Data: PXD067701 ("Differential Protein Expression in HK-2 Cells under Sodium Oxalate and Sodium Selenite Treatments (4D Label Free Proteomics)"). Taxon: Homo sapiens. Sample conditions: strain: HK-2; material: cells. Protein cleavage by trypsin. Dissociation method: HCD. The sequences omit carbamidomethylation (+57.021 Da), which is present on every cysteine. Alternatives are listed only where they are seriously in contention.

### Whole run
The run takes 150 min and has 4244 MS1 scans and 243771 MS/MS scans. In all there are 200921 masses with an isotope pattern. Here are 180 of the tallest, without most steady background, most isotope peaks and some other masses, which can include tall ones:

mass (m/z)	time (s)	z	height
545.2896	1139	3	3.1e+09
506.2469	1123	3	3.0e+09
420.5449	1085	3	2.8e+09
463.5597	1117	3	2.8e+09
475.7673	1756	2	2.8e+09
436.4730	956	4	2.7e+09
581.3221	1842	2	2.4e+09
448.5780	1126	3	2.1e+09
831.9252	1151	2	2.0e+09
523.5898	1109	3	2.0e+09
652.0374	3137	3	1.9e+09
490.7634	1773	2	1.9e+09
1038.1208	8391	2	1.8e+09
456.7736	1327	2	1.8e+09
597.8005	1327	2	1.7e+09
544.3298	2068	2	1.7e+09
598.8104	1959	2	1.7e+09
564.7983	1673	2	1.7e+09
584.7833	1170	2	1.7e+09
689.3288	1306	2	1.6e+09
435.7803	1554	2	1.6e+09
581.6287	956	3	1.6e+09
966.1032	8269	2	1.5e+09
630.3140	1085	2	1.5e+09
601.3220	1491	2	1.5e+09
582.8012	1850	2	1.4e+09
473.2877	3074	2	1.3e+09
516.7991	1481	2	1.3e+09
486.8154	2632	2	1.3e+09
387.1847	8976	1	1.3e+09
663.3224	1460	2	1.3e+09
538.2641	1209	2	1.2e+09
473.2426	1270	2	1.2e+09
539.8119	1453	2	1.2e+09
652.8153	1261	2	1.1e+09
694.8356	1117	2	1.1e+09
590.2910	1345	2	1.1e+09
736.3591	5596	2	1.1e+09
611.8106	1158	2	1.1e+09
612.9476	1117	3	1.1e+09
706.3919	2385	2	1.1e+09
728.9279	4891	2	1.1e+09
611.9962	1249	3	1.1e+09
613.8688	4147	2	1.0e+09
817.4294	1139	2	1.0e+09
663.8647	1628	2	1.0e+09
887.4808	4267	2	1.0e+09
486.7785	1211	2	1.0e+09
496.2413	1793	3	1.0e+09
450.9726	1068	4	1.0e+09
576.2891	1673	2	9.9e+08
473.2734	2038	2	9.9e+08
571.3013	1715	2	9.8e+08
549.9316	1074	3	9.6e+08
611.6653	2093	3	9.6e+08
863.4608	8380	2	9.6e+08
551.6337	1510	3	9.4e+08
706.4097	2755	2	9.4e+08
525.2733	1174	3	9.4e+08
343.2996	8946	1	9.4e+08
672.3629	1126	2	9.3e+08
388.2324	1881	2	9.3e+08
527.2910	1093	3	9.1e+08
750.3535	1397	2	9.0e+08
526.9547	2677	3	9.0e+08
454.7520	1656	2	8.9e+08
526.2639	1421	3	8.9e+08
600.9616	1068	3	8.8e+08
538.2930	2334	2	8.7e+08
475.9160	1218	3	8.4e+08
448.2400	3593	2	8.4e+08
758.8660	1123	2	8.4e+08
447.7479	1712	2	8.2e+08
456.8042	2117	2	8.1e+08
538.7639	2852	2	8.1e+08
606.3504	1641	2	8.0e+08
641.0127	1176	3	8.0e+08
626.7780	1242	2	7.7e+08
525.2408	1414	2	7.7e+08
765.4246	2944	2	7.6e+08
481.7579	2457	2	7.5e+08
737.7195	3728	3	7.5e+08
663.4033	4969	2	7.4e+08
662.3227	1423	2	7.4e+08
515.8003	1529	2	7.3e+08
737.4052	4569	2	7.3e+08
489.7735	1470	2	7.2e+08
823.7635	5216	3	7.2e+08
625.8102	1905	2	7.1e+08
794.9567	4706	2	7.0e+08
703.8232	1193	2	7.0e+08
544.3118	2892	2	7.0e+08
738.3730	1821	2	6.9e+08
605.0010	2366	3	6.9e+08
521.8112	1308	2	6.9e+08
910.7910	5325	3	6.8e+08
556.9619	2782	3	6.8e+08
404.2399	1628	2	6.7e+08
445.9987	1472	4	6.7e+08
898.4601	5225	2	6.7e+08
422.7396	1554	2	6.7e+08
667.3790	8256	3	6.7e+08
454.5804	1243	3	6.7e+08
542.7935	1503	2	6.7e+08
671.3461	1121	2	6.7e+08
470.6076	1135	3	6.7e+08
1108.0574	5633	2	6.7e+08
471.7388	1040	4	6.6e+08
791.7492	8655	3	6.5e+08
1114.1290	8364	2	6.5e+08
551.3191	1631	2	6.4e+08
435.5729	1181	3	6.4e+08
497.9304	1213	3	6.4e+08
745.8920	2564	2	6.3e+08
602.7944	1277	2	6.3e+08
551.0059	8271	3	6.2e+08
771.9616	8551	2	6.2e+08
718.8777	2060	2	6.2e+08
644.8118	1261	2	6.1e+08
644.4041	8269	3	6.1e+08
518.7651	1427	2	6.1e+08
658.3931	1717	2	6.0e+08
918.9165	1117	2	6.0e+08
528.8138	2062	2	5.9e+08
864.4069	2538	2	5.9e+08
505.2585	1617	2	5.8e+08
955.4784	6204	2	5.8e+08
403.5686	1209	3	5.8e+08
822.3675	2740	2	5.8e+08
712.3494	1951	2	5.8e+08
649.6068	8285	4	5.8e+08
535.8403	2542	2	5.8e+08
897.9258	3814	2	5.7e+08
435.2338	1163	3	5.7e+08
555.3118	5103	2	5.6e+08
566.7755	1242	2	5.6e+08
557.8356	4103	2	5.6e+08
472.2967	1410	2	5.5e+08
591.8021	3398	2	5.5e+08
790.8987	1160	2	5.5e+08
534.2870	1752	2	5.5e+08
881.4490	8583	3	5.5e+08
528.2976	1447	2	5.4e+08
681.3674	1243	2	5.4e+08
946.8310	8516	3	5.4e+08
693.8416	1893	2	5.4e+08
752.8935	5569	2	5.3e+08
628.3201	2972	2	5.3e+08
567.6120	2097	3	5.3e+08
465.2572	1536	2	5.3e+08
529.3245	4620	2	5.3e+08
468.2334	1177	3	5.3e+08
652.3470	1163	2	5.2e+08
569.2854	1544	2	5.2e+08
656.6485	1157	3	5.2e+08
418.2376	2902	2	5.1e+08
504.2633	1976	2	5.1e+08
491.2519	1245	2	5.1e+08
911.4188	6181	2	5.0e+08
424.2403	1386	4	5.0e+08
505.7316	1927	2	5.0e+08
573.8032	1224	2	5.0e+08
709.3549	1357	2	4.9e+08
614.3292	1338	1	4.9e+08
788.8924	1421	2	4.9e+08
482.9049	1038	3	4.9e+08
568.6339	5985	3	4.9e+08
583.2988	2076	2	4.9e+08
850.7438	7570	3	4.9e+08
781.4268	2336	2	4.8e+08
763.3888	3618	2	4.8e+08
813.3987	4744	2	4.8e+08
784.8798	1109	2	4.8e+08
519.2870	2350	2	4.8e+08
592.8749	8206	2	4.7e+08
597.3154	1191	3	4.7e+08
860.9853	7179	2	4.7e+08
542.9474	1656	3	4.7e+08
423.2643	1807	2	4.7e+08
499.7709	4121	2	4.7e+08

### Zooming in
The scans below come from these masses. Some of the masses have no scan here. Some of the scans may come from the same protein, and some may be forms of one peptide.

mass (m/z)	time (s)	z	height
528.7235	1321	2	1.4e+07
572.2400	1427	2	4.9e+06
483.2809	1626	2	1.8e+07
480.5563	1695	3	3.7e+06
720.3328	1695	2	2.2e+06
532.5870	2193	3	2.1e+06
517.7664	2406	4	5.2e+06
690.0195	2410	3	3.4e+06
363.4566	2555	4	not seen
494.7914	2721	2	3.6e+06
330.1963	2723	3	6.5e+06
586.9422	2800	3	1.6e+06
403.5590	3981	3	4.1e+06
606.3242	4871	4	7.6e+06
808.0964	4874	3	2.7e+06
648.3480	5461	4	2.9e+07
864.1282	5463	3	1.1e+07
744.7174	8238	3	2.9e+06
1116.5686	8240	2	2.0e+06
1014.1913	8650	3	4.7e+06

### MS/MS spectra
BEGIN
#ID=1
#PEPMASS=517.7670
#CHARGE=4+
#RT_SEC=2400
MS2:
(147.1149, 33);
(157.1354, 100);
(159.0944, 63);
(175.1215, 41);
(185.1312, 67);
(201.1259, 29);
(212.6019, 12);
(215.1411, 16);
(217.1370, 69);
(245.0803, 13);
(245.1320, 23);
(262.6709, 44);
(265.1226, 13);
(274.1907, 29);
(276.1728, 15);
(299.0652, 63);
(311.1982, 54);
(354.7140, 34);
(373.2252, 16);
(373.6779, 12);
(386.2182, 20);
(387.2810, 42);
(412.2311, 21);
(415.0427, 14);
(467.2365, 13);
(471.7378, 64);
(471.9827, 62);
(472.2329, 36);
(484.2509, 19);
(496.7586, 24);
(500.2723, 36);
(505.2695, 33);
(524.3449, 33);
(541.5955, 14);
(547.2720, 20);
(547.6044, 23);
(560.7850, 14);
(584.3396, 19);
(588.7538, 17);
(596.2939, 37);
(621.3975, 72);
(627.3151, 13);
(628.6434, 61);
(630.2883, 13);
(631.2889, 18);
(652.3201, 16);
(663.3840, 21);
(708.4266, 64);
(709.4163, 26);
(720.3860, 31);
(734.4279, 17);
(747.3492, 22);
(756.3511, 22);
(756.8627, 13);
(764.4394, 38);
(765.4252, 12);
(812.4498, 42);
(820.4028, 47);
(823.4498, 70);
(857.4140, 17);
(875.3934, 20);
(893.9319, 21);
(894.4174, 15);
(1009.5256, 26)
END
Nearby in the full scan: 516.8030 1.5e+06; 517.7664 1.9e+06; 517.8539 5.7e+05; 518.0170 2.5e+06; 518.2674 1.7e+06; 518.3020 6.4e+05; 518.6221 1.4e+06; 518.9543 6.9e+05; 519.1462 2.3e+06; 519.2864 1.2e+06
First choice: IAPFKEEDEWDSPHIVR
Confidence: near certain, 99%
Marked peaks:
- a2, 157.14
- y5, 621.40
- y7, 823.45
- internal PF-CO, 217.14
- b2, 185.13
- y15⁴⁺, 471.74
- y6, 708.43
- imm. W, 159.09
- y15³⁺, 628.64
- y5²⁺, 311.20
- y13²⁺, 820.40
- y4²⁺, 262.67
- y3, 387.28
- y1, 175.12
- y14³⁺, 596.29
- y6²⁺, 354.71
- y4, 524.34
- y8²⁺, 505.27
- y2, 274.19
- y8, 1009.53
- y8-NH3²⁺, 496.76
- internal PF, 245.13
- y13³⁺ iso1, 547.60
- y12-H2O²⁺, 747.35
- y12²⁺, 756.35
- y7²⁺, 412.23
- y14²⁺, 893.93
- y13³⁺, 547.27
- y16³⁺, 652.32
- internal PFK, 373.23
- internal FK, 276.17
- y9-H2O²⁺, 560.79
- internal ED, 245.08
- y10²⁺, 627.32

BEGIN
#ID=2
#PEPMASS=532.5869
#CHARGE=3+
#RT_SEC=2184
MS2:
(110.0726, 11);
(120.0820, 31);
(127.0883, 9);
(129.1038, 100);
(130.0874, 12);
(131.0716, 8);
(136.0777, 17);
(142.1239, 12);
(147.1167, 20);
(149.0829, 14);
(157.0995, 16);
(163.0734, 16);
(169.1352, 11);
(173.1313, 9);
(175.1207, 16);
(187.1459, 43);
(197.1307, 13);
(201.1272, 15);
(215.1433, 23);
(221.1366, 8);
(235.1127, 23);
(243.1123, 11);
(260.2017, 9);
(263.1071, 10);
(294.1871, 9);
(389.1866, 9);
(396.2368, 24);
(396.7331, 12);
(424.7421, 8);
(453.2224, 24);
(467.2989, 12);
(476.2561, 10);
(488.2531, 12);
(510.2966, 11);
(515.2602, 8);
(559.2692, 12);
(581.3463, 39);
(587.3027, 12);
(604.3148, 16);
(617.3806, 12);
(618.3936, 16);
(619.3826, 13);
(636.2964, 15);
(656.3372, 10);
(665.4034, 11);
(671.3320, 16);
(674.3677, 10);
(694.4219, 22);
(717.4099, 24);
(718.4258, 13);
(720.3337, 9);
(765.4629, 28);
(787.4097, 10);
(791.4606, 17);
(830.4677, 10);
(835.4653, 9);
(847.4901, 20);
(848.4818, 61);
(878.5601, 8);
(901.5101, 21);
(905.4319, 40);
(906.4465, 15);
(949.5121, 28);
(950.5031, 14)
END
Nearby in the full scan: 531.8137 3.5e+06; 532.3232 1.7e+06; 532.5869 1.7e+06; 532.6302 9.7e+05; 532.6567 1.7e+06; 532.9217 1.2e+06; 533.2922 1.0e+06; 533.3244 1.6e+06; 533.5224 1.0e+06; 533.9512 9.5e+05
First choice: GVGGQYEPHFDFSR
Confidence: long shot, 30%
Marked peaks:
- a2, 129.10
- y7, 905.43
- imm. F, 120.08
- y7²⁺, 453.22
- imm. Y, 136.08
- y1, 175.12
- y5, 671.33
- b2, 157.10
- imm. H, 110.07
- internal GGQ, 243.11
- y12²⁺, 720.33

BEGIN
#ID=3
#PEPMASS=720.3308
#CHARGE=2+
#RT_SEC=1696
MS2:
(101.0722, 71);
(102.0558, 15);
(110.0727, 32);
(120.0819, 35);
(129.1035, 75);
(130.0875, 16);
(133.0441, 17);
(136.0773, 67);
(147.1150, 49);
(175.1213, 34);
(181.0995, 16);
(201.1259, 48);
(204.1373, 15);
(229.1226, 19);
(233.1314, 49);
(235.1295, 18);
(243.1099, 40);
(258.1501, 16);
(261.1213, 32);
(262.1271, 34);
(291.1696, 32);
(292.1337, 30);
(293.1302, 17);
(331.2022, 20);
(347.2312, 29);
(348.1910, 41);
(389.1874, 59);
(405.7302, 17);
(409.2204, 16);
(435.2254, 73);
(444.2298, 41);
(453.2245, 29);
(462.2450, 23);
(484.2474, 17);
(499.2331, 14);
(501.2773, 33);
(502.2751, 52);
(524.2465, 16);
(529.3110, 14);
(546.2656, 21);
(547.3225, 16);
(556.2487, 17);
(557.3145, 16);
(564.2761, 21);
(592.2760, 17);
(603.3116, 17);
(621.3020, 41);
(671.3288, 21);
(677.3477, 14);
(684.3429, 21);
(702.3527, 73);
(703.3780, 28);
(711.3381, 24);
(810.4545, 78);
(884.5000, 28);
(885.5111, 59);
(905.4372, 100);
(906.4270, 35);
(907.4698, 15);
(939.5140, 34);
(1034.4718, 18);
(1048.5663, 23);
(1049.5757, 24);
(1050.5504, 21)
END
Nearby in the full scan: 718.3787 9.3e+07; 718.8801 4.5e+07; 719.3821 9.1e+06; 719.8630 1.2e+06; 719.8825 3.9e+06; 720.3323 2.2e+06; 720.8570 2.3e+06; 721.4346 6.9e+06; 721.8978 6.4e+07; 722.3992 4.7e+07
First choice: GGQYEPHFDFSR
Confidence: near certain, 99%
Marked peaks:
- y7, 905.44
- imm. Q, 101.07
- imm. Y, 136.08
- b3, 243.11
- imm. F, 120.08
- y1, 175.12
- imm. H, 110.07
- y7²⁺, 453.22
- y8, 1034.47
- y3, 409.22
- y4, 524.25
- imm. E, 102.06

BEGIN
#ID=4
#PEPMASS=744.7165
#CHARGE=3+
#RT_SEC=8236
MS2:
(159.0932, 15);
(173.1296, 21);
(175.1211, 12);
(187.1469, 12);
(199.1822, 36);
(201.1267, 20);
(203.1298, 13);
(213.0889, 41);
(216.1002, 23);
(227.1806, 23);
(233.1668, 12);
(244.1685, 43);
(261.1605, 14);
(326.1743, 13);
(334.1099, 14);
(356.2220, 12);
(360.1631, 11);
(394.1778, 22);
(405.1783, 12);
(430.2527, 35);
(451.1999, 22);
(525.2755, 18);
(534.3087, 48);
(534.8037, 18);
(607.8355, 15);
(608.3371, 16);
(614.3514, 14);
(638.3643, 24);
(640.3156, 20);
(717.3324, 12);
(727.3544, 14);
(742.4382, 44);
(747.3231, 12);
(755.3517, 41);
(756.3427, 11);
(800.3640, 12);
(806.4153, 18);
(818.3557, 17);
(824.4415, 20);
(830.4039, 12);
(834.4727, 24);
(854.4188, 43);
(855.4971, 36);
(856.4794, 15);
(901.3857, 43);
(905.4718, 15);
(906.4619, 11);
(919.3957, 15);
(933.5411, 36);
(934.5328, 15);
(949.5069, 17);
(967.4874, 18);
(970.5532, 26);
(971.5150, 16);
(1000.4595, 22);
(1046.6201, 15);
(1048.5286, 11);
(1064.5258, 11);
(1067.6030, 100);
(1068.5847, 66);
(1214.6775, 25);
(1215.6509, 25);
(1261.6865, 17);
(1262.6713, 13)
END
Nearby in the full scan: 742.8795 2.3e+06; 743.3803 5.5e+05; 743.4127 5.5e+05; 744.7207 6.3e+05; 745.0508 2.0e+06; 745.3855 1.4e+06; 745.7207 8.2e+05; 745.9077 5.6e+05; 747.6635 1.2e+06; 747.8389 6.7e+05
First choice: MSDVEAGGATVFPDLGAAIWPK
Confidence: very likely, 90%
Marked peaks:
- y10, 1067.60
- y10²⁺, 534.31
- y7, 742.44
- y2, 244.17
- b10-H2O, 901.39
- y3, 430.25
- y9, 970.55
- y11, 1214.68
- b11-H2O, 1000.46
- internal PDLGAA, 525.28
- b9, 818.36
- y11²⁺ iso1, 608.34
- b10, 919.40
- imm. W, 159.09
- y11²⁺, 607.84
- b3, 334.11
- internal PDL, 326.17
- b8, 747.32
- internal FPD, 360.16

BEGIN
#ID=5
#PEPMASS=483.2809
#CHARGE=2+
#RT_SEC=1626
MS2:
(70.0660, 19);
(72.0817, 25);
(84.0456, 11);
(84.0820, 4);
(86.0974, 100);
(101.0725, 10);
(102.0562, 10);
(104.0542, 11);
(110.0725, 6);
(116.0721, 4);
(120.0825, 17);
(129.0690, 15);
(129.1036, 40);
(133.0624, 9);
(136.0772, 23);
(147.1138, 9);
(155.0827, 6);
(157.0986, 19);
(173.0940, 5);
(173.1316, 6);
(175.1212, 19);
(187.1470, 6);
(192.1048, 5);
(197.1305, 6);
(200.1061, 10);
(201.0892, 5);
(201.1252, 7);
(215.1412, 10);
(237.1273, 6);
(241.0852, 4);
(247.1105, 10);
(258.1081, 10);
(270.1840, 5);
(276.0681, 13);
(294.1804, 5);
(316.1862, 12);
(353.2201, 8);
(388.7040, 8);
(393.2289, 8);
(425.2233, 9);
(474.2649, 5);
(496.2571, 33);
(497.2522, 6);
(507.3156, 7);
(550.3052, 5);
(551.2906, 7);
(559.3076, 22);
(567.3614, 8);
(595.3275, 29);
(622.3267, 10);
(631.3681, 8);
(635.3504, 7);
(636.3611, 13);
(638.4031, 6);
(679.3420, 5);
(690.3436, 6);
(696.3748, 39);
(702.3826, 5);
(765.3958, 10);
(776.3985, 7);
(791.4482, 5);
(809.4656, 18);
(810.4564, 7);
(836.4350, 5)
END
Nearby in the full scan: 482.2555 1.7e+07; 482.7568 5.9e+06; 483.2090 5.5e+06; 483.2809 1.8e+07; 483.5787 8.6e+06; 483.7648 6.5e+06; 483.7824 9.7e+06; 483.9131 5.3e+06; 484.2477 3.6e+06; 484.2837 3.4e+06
First choice: GVLTVASYR
Confidence: near certain, 99%
Marked peaks:
- imm. L/I, 86.10
- a2, 129.10
- y6, 696.37
- y4, 496.26
- y5, 595.33
- imm. V, 72.08
- imm. Y, 136.08
- b2, 157.10
- y1, 175.12
- y7, 809.47
- internal LT, 215.14
- y3, 425.22
- b4-H2O, 353.22
- internal TV, 201.13
- internal TV-CO, 173.13
- internal LT-CO, 187.15
- internal LT-H2O, 197.13
- b3, 270.18
- y7-H2O, 791.45
- y6-NH3, 679.34

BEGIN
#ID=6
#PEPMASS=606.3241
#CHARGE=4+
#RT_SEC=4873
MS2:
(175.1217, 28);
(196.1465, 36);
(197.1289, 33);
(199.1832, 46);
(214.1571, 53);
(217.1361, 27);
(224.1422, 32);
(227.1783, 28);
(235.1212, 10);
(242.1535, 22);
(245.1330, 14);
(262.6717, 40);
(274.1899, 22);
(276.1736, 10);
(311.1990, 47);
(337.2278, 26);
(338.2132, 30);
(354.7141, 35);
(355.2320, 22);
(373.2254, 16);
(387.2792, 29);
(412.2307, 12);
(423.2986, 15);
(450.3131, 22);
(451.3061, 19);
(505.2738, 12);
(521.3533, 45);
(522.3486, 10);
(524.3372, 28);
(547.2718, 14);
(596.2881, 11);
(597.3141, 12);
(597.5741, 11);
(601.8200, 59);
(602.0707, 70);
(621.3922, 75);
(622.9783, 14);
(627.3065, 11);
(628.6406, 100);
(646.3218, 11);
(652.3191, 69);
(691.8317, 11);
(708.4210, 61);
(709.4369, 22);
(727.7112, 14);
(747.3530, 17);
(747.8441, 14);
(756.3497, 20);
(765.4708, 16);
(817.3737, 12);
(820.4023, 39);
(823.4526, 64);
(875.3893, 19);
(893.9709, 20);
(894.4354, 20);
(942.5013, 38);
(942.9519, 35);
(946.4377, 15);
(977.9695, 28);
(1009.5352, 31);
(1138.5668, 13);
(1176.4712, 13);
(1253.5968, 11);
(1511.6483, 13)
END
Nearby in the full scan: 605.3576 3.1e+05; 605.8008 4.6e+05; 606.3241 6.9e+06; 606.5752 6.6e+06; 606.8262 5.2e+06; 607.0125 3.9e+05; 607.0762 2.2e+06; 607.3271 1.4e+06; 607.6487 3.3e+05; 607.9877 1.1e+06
Against scan 1, the neutral mass is about 354.23 Da heavier. Recurring here: scan 1's y8²⁺, y10²⁺, y12²⁺, y13²⁺, y13³⁺, y14³⁺, y15³⁺ and y16³⁺.
First choice: QLLIAPFKEEDEWDSPHIVR
Confidence: near certain, 99%
Marked peaks:
- y15³⁺, 628.64
- y5, 621.39
- prec-NH3⁴⁺, 602.07
- y16³⁺, 652.32
- y7, 823.45
- y6, 708.42
- prec-H2O⁴⁺, 601.82
- a2, 214.16
- y5²⁺, 311.20
- internal LL-CO, 199.18
- b5-H2O, 521.35
- y4²⁺, 262.67
- y13²⁺, 820.40
- y6²⁺, 354.71
- b2-H2O, 224.14
- y8, 1009.54
- b3-NH3, 338.21
- y3, 387.28
- y4, 524.34
- y16²⁺, 977.97
- y1, 175.12
- internal LL, 227.18
- internal PF-CO, 217.14
- b3-H2O, 337.23
- y2, 274.19
- b4-H2O, 450.31
- b2, 242.15
- b3, 355.23
- y12²⁺, 756.35
- y12-H2O²⁺, 747.35
- b7-H2O, 765.47
- internal PFK, 373.23
- y13³⁺, 547.27
- internal PF, 245.13
- y12-NH3²⁺, 747.84
- y18³⁺, 727.71
- y9, 1138.57
- y7²⁺, 412.23
- y8²⁺, 505.27
- y11²⁺, 691.83
- y10²⁺, 627.31
- y10, 1253.60
- y14³⁺, 596.29
- internal PH, 235.12
- internal FK, 276.17

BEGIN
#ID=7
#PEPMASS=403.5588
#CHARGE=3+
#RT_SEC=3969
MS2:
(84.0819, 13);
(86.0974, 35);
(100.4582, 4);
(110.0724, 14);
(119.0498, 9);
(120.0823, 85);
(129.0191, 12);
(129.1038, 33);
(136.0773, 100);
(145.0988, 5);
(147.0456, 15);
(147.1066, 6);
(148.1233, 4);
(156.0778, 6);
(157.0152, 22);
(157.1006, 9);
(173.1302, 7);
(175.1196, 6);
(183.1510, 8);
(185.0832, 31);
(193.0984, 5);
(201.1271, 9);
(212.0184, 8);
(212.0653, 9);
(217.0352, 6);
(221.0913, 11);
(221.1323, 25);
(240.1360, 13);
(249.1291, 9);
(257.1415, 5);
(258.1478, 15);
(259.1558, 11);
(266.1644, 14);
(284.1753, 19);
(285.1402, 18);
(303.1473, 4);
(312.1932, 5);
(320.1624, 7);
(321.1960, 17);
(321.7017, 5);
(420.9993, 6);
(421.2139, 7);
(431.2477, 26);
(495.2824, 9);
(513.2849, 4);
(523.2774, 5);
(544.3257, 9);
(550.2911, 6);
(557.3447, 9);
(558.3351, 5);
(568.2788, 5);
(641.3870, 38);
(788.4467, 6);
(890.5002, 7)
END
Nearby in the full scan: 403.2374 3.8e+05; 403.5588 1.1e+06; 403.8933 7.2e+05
First choice: YGVTFPIFHK
Confidence: near certain, 99%
Marked peaks:
- imm. Y, 136.08
- imm. F, 120.08
- y5, 641.39
- imm. L/I, 86.10
- y1-H2O, 129.10
- y3, 431.25
- y2, 284.18
- y5²⁺, 321.20
- internal GVT, 258.15
- y2-H2O, 266.16
- imm. H, 110.07
- internal GVT-H2O, 240.14
- imm. K-NH3, 84.08
- b2, 221.09
- internal VT, 201.13
- y4, 544.33
- internal VT-CO, 173.13
- b3, 320.16
- b4, 421.21
- y6, 788.45
- b5, 568.28
- a2, 193.10

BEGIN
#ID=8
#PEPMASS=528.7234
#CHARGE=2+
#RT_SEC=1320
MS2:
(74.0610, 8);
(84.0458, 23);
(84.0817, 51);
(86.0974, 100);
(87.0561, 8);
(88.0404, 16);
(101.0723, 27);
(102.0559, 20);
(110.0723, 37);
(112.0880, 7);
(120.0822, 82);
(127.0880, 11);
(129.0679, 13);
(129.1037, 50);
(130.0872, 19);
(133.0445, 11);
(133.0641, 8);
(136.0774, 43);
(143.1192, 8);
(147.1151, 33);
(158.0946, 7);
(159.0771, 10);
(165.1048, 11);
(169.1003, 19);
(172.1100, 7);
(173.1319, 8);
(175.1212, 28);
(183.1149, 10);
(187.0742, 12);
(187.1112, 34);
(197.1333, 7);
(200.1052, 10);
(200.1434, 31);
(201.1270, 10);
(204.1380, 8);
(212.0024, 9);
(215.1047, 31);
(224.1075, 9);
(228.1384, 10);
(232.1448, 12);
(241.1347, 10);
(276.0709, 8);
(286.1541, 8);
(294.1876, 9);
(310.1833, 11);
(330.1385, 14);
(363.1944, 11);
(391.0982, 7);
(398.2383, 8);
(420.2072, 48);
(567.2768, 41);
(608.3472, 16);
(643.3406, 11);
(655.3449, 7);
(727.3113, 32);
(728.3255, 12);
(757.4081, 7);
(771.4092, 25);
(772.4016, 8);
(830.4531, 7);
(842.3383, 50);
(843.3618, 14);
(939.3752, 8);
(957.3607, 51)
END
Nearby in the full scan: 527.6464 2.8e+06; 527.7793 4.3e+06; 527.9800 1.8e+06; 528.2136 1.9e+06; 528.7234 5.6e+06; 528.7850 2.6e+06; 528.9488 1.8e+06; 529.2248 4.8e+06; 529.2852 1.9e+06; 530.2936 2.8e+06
First choice: VDDCFGMGR
Confidence: near certain, 99%
Marked peaks:
- imm. F, 120.08
- y8, 957.36
- y7, 842.34
- y4, 420.21
- y5, 567.28
- a2, 187.11
- y6, 727.31
- b2, 215.10
- y1, 175.12
- imm. D, 88.04
- y2, 232.14
- imm. C(cam), 133.04
- imm. R-NH3, 112.09
- y1-NH3, 158.09
- internal DDC, 391.10

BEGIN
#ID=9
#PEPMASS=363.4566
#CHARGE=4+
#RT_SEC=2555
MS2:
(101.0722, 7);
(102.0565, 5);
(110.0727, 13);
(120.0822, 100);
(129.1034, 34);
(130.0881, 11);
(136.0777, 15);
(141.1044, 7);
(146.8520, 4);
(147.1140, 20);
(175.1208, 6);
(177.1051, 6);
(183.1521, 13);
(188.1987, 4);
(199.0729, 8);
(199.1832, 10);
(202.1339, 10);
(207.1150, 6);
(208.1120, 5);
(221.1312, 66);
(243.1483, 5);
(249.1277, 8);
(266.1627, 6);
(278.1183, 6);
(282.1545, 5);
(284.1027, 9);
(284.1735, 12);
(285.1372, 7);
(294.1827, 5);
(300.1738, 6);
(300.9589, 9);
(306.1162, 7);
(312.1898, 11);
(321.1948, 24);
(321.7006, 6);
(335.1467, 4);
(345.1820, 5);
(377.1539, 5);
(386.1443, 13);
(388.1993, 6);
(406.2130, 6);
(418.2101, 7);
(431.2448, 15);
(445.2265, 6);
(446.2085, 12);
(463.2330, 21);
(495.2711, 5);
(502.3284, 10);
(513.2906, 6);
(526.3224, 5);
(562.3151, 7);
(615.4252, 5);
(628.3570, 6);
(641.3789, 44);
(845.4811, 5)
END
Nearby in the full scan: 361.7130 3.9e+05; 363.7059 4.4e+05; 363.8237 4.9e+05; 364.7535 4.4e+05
Relative to scan 7, the neutral mass is about 242.14 Da heavier. The peaks in common include scan 7's y2, y3, y5 and y5²⁺. Moved by the same mass: scan 7's b2 to 463.23 (b4 here).
First choice: KNYGVTFPIFHK
Confidence: near certain, 99%
Marked peaks:
- imm. F, 120.08
- internal TF-CO, 221.13
- y5, 641.38
- y1-H2O, 129.10
- y5²⁺, 321.19
- b4, 463.23
- y1, 147.11
- imm. Y, 136.08
- y3, 431.24
- imm. H, 110.07
- y2, 284.17
- b4-NH3, 446.21
- y1-NH3, 130.09
- internal TF, 249.13
- internal FH, 285.14
- y2-H2O, 266.16
- b3, 406.21
- b3-H2O, 388.20
- b4-H2O, 445.23
- internal NY, 278.12
- b2, 243.15

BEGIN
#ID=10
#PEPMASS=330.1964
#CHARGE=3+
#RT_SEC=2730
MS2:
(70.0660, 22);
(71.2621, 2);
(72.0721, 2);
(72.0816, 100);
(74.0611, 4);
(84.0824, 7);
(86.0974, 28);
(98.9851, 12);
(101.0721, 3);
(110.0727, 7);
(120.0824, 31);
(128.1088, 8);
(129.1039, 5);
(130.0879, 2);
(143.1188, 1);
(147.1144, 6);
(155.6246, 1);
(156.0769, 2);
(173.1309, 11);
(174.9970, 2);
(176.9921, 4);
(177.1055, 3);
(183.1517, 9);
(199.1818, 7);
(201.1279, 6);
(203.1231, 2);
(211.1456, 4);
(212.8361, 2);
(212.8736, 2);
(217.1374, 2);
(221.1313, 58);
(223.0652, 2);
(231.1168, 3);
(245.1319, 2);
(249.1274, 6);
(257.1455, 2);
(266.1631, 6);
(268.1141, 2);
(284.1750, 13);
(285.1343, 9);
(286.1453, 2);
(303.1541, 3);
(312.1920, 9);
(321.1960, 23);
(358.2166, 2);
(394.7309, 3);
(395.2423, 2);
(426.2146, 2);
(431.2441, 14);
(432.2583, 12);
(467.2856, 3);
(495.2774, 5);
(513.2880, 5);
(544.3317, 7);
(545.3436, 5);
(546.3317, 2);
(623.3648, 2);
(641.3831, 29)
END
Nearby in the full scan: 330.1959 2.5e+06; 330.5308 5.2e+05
Against scan 7, the neutral mass is about 220.09 Da lighter. The peaks in common include that scan's y2, y3, y4, y5 and y5²⁺. Moved by the same mass: scan 7's b4 to 201.13 (b2 here).
First choice: VTFPIFHK
Confidence: near certain, 99%
Marked peaks:
- imm. V, 72.08
- internal TF-CO, 221.13
- imm. F, 120.08
- y5, 641.38
- imm. L/I, 86.10
- y5²⁺, 321.20
- imm. P, 70.07
- y3, 431.24
- y2, 284.18
- a2, 173.13
- internal PI-CO, 183.15
- y4, 544.33
- imm. H, 110.07
- imm. K-NH3, 84.08
- y2-H2O, 266.16
- b2, 201.13
- y1, 147.11
- internal TF, 249.13
- internal PIFH, 495.28
- y1-H2O, 129.10
- internal PI, 211.15
- y1²⁺, 74.06
- y6²⁺, 394.73
- internal TF-H2O, 231.12
- internal FPI, 358.22
- internal FP-CO, 217.14
- internal FP, 245.13
- y1-NH3, 130.09

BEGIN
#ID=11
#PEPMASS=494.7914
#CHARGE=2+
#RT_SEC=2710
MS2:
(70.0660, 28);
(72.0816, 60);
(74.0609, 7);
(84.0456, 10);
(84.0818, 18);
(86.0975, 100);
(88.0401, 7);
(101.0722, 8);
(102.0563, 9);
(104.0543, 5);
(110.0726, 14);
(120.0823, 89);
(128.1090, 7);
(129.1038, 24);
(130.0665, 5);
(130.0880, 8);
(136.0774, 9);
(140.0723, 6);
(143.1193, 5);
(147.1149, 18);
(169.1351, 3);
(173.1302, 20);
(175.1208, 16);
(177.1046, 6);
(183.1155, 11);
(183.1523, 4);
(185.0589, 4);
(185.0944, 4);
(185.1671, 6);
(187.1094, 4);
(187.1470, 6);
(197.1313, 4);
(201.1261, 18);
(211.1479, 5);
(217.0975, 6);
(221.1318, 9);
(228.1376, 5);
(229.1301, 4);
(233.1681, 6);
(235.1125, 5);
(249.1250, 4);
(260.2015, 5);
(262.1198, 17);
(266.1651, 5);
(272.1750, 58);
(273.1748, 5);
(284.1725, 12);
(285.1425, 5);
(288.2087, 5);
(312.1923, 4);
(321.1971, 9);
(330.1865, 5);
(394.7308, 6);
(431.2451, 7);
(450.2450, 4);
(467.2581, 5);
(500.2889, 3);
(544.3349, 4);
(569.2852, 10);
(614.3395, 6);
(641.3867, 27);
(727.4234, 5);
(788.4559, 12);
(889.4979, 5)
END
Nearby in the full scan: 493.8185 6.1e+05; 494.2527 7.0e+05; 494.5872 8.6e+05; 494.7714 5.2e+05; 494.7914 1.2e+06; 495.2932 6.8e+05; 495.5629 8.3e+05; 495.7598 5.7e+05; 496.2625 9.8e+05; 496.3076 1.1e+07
Same neutral mass as scan 10, in a different charge state and at about the same time. Recurring here: scan 10's b2, y1, y2, y3, y4, y5, y5²⁺ and y6²⁺.
First choice: VTFPIFHK
Confidence: near certain, 99%
Marked peaks:
- imm. L/I, 86.10
- imm. F, 120.08
- imm. V, 72.08
- imm. P, 70.07
- y5, 641.39
- y1-H2O, 129.10
- a2, 173.13
- y1, 147.11
- imm. K-NH3, 84.08
- b2, 201.13
- imm. H, 110.07
- y6, 788.46
- y2, 284.17
- b2-H2O, 183.12
- internal TF-CO, 221.13
- y5²⁺, 321.20
- y1-NH3, 130.09
- imm. T, 74.06
- y3, 431.25
- y6²⁺, 394.73
- y2-H2O, 266.17
- b3-H2O, 330.19
- y7, 889.50
- internal PI, 211.15
- internal TF, 249.13
- y4, 544.33
- internal PI-CO, 183.15

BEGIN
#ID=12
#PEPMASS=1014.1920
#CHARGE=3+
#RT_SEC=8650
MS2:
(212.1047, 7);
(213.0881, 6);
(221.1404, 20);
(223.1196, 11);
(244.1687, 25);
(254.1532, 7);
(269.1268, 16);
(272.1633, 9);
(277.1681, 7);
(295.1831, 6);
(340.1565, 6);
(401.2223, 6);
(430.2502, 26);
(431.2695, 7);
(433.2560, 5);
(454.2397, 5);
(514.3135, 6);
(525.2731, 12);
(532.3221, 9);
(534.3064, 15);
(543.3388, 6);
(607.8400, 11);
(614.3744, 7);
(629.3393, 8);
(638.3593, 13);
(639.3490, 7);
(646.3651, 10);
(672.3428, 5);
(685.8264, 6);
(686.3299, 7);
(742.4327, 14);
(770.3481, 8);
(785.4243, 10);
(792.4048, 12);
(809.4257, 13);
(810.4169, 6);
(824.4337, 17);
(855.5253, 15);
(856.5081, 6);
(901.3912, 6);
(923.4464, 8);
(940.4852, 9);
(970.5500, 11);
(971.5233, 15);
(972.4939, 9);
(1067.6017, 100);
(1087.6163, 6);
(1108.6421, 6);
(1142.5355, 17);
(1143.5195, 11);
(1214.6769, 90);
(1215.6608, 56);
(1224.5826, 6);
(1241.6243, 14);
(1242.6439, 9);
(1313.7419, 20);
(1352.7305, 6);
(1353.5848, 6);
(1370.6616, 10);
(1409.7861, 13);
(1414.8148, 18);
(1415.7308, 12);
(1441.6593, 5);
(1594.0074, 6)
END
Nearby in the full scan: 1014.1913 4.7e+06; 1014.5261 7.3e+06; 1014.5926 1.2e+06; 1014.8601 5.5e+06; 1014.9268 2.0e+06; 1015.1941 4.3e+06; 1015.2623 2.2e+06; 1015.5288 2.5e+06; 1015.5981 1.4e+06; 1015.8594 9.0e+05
Compared with scan 4, this peptide measures about 808.43 Da heavier. Shared peaks include that scan's y2, y3, y7, y9, y10, y10²⁺, y11 and y11²⁺. Moved by the same mass: scan 4's b3 to 1142.54 (b10 here).
First choice: VATFLNYMSDVEAGGATVFPDLGAAIWPK
Confidence: near certain, 99%
Marked peaks:
- y10, 1067.60
- y11, 1214.68
- y3, 430.25
- y2, 244.17
- y12, 1313.74
- b10, 1142.54
- y10²⁺, 534.31
- y8, 855.53
- y7, 742.43
- b7, 809.43
- internal PDLGAA, 525.27
- b7-NH3, 792.40
- y11²⁺, 607.84
- y9, 970.55
- b12, 1370.66
- b6, 646.37
- b5, 532.32
- b3, 272.16
- b6-NH3, 629.34
- b8-NH3, 923.45
- b3-H2O, 254.15
- y5, 614.37
- b4-H2O, 401.22
- b11-NH3, 1224.58
- y4, 543.34
- internal PD, 213.09
- b5-H2O, 514.31

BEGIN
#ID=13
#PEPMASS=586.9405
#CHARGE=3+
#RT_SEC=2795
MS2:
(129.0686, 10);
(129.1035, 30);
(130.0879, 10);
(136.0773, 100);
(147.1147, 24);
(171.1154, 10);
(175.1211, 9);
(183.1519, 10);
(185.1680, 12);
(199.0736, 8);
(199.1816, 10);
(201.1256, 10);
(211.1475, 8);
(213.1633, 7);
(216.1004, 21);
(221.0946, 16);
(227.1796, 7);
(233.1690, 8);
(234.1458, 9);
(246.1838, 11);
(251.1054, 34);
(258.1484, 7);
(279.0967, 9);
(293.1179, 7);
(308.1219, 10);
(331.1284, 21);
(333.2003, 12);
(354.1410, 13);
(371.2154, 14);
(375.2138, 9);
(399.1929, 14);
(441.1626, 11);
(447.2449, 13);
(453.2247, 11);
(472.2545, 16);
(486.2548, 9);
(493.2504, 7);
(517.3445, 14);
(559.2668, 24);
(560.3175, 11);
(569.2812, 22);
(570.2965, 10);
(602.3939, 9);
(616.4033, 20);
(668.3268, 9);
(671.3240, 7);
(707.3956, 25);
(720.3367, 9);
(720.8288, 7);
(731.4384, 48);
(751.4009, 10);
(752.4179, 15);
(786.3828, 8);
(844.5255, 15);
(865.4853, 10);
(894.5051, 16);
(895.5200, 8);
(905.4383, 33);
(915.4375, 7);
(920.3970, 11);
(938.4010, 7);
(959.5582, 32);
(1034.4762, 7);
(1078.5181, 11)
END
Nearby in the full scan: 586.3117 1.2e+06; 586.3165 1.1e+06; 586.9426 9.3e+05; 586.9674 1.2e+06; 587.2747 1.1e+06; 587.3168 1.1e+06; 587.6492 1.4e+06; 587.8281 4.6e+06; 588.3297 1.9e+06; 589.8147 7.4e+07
Against scan 3, the neutral mass is about 319.15 Da heavier. Shared peaks include that scan's y1, y7, y7²⁺ and y8.
First choice: YGVGGQYEPHFDFSR
Confidence: likely, 75%
Marked peaks:
- imm. Y, 136.08
- y7, 905.44
- b2, 221.09
- y7²⁺, 453.22
- y1, 175.12
- y12²⁺, 720.34
- y5, 671.32
- y8, 1034.48

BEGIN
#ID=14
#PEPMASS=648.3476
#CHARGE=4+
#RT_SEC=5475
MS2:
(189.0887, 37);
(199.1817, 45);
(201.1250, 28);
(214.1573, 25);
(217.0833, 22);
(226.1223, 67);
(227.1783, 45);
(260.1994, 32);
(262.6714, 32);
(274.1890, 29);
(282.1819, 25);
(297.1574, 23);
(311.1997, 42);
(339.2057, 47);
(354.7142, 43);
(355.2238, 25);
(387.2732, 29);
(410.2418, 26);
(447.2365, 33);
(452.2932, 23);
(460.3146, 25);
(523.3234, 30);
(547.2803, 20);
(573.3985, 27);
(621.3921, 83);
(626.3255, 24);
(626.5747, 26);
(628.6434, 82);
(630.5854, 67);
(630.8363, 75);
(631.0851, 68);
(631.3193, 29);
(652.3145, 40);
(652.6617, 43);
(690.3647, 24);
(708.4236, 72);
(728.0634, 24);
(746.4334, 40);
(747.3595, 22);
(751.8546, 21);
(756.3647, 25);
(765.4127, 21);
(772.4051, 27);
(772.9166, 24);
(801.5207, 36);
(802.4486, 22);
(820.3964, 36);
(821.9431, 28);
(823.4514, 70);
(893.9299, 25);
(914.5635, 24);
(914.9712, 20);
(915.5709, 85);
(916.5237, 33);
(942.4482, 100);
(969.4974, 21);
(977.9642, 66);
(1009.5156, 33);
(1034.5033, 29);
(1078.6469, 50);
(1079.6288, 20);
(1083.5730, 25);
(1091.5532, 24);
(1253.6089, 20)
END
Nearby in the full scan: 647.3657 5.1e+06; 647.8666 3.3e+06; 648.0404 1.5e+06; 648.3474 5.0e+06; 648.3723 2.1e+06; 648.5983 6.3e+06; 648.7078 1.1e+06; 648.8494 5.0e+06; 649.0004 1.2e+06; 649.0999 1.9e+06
Against scan 6, the neutral mass is about 168.09 Da heavier. The peaks in common include that scan's y6²⁺, y7, y8, y10, y13²⁺, y15³⁺, y16²⁺ and y16³⁺. Moved by the same mass: that scan's b2 to 410.24 (b4 here), b3 to 523.32 (b5 here).
First choice: APQLLIAPFKEEDEWDSPHIVR
Confidence: near certain, 99%
Marked peaks:
- y15²⁺, 942.45
- y5, 621.39
- y15³⁺, 628.64
- y21⁴⁺ iso1, 630.84
- y6, 708.42
- y7, 823.45
- y21⁴⁺ iso2, 631.09
- y21⁴⁺, 630.59
- y16²⁺, 977.96
- internal PQL, 339.21
- y6²⁺, 354.71
- y5²⁺, 311.20
- y16³⁺, 652.31
- y13²⁺, 820.40
- y8, 1009.52
- y4²⁺, 262.67
- b5, 523.32
- y2, 274.19
- y17²⁺, 1034.50
- y3, 387.27
- b4, 410.24
- internal IAP, 282.18
- y14²⁺, 893.93
- internal PQLL, 452.29
- b3, 297.16
- y19³⁺, 765.41
- y10, 1253.61

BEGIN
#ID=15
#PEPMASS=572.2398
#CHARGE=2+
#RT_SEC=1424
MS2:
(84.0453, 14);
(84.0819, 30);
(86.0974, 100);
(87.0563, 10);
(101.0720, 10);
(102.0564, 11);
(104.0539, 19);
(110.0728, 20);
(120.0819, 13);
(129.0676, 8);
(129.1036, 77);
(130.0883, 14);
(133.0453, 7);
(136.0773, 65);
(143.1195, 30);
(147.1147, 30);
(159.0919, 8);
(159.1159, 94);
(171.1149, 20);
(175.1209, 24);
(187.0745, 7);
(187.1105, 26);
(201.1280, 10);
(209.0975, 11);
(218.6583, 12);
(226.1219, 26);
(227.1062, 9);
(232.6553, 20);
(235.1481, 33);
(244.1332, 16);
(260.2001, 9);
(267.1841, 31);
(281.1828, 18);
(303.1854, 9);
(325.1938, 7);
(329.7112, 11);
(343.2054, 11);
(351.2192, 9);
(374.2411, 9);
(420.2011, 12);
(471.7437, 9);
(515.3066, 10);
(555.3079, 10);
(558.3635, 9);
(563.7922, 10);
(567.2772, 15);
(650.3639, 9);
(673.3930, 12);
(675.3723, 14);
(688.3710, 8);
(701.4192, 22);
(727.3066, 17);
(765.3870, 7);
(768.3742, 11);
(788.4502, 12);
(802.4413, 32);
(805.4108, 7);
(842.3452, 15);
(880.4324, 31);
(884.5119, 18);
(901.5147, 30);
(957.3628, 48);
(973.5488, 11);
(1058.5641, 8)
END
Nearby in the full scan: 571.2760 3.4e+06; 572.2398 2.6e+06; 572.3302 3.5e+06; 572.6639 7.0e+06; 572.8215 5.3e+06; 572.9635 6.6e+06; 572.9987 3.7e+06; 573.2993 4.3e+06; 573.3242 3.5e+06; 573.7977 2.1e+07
Compared with scan 8, this peptide measures about 87.03 Da heavier. Shared peaks include that scan's y1, y4, y5, y6, y7 and y8.
First choice: SVDDCFGMGR
Confidence: near certain, 99%
Marked peaks:
- a2, 159.12
- y8, 957.36
- b2, 187.11
- y1, 175.12
- imm. M, 104.05
- y6, 727.31
- y7, 842.35
- y5, 567.28
- imm. F, 120.08
- y4, 420.20
- imm. C(cam), 133.05

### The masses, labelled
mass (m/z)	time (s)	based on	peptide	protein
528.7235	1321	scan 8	VDDCFGMGR	P4HA2
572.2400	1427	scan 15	SVDDCFGMGR	P4HA2
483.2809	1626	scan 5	GVLTVASYR	P4HA2
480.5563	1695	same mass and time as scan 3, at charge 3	GGQYEPHFDFSR	P4HA2
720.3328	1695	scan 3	GGQYEPHFDFSR	P4HA2
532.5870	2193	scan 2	GVGGQYEPHFDFSR (only a guess)	P4HA2, if the peptide is right
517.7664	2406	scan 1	IAPFKEEDEWDSPHIVR	P4HA2
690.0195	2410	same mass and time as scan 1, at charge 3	IAPFKEEDEWDSPHIVR	P4HA2
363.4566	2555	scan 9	KNYGVTFPIFHK	GPX8
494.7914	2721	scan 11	VTFPIFHK	GPX8
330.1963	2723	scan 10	VTFPIFHK	GPX8
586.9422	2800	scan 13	YGVGGQYEPHFDFSR (uncertain)	P4HA2, if the peptide is right
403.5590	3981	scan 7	YGVTFPIFHK	GPX8
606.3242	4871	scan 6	QLLIAPFKEEDEWDSPHIVR	P4HA2
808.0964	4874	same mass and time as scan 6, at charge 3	QLLIAPFKEEDEWDSPHIVR	P4HA2
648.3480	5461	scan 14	APQLLIAPFKEEDEWDSPHIVR	P4HA2
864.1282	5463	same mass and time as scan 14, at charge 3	APQLLIAPFKEEDEWDSPHIVR	P4HA2
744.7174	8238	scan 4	MSDVEAGGATVFPDLGAAIWPK	P4HA2
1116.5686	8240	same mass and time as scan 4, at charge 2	MSDVEAGGATVFPDLGAAIWPK	P4HA2
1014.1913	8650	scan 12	VATFLNYMSDVEAGGATVFPDLGAAIWPK	P4HA2

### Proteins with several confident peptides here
- Scans 1, 3, 4, 5, 6, 8, 12, 14 and 15: 9 peptides of Prolyl 4-hydroxylase subunit alpha-2 (P4HA2, O15460). These scans cover residues 165-174, 319-340, 372-380, 424-435 and 451-479 of its 535 residues. Scans 2 and 13 may belong here too.
- Scans 7, 9, 10 and 11: 3 peptides of Probable glutathione peroxidase 8 (GPX8, Q8TED1). These scans cover residues 128-139 of its 209 residues.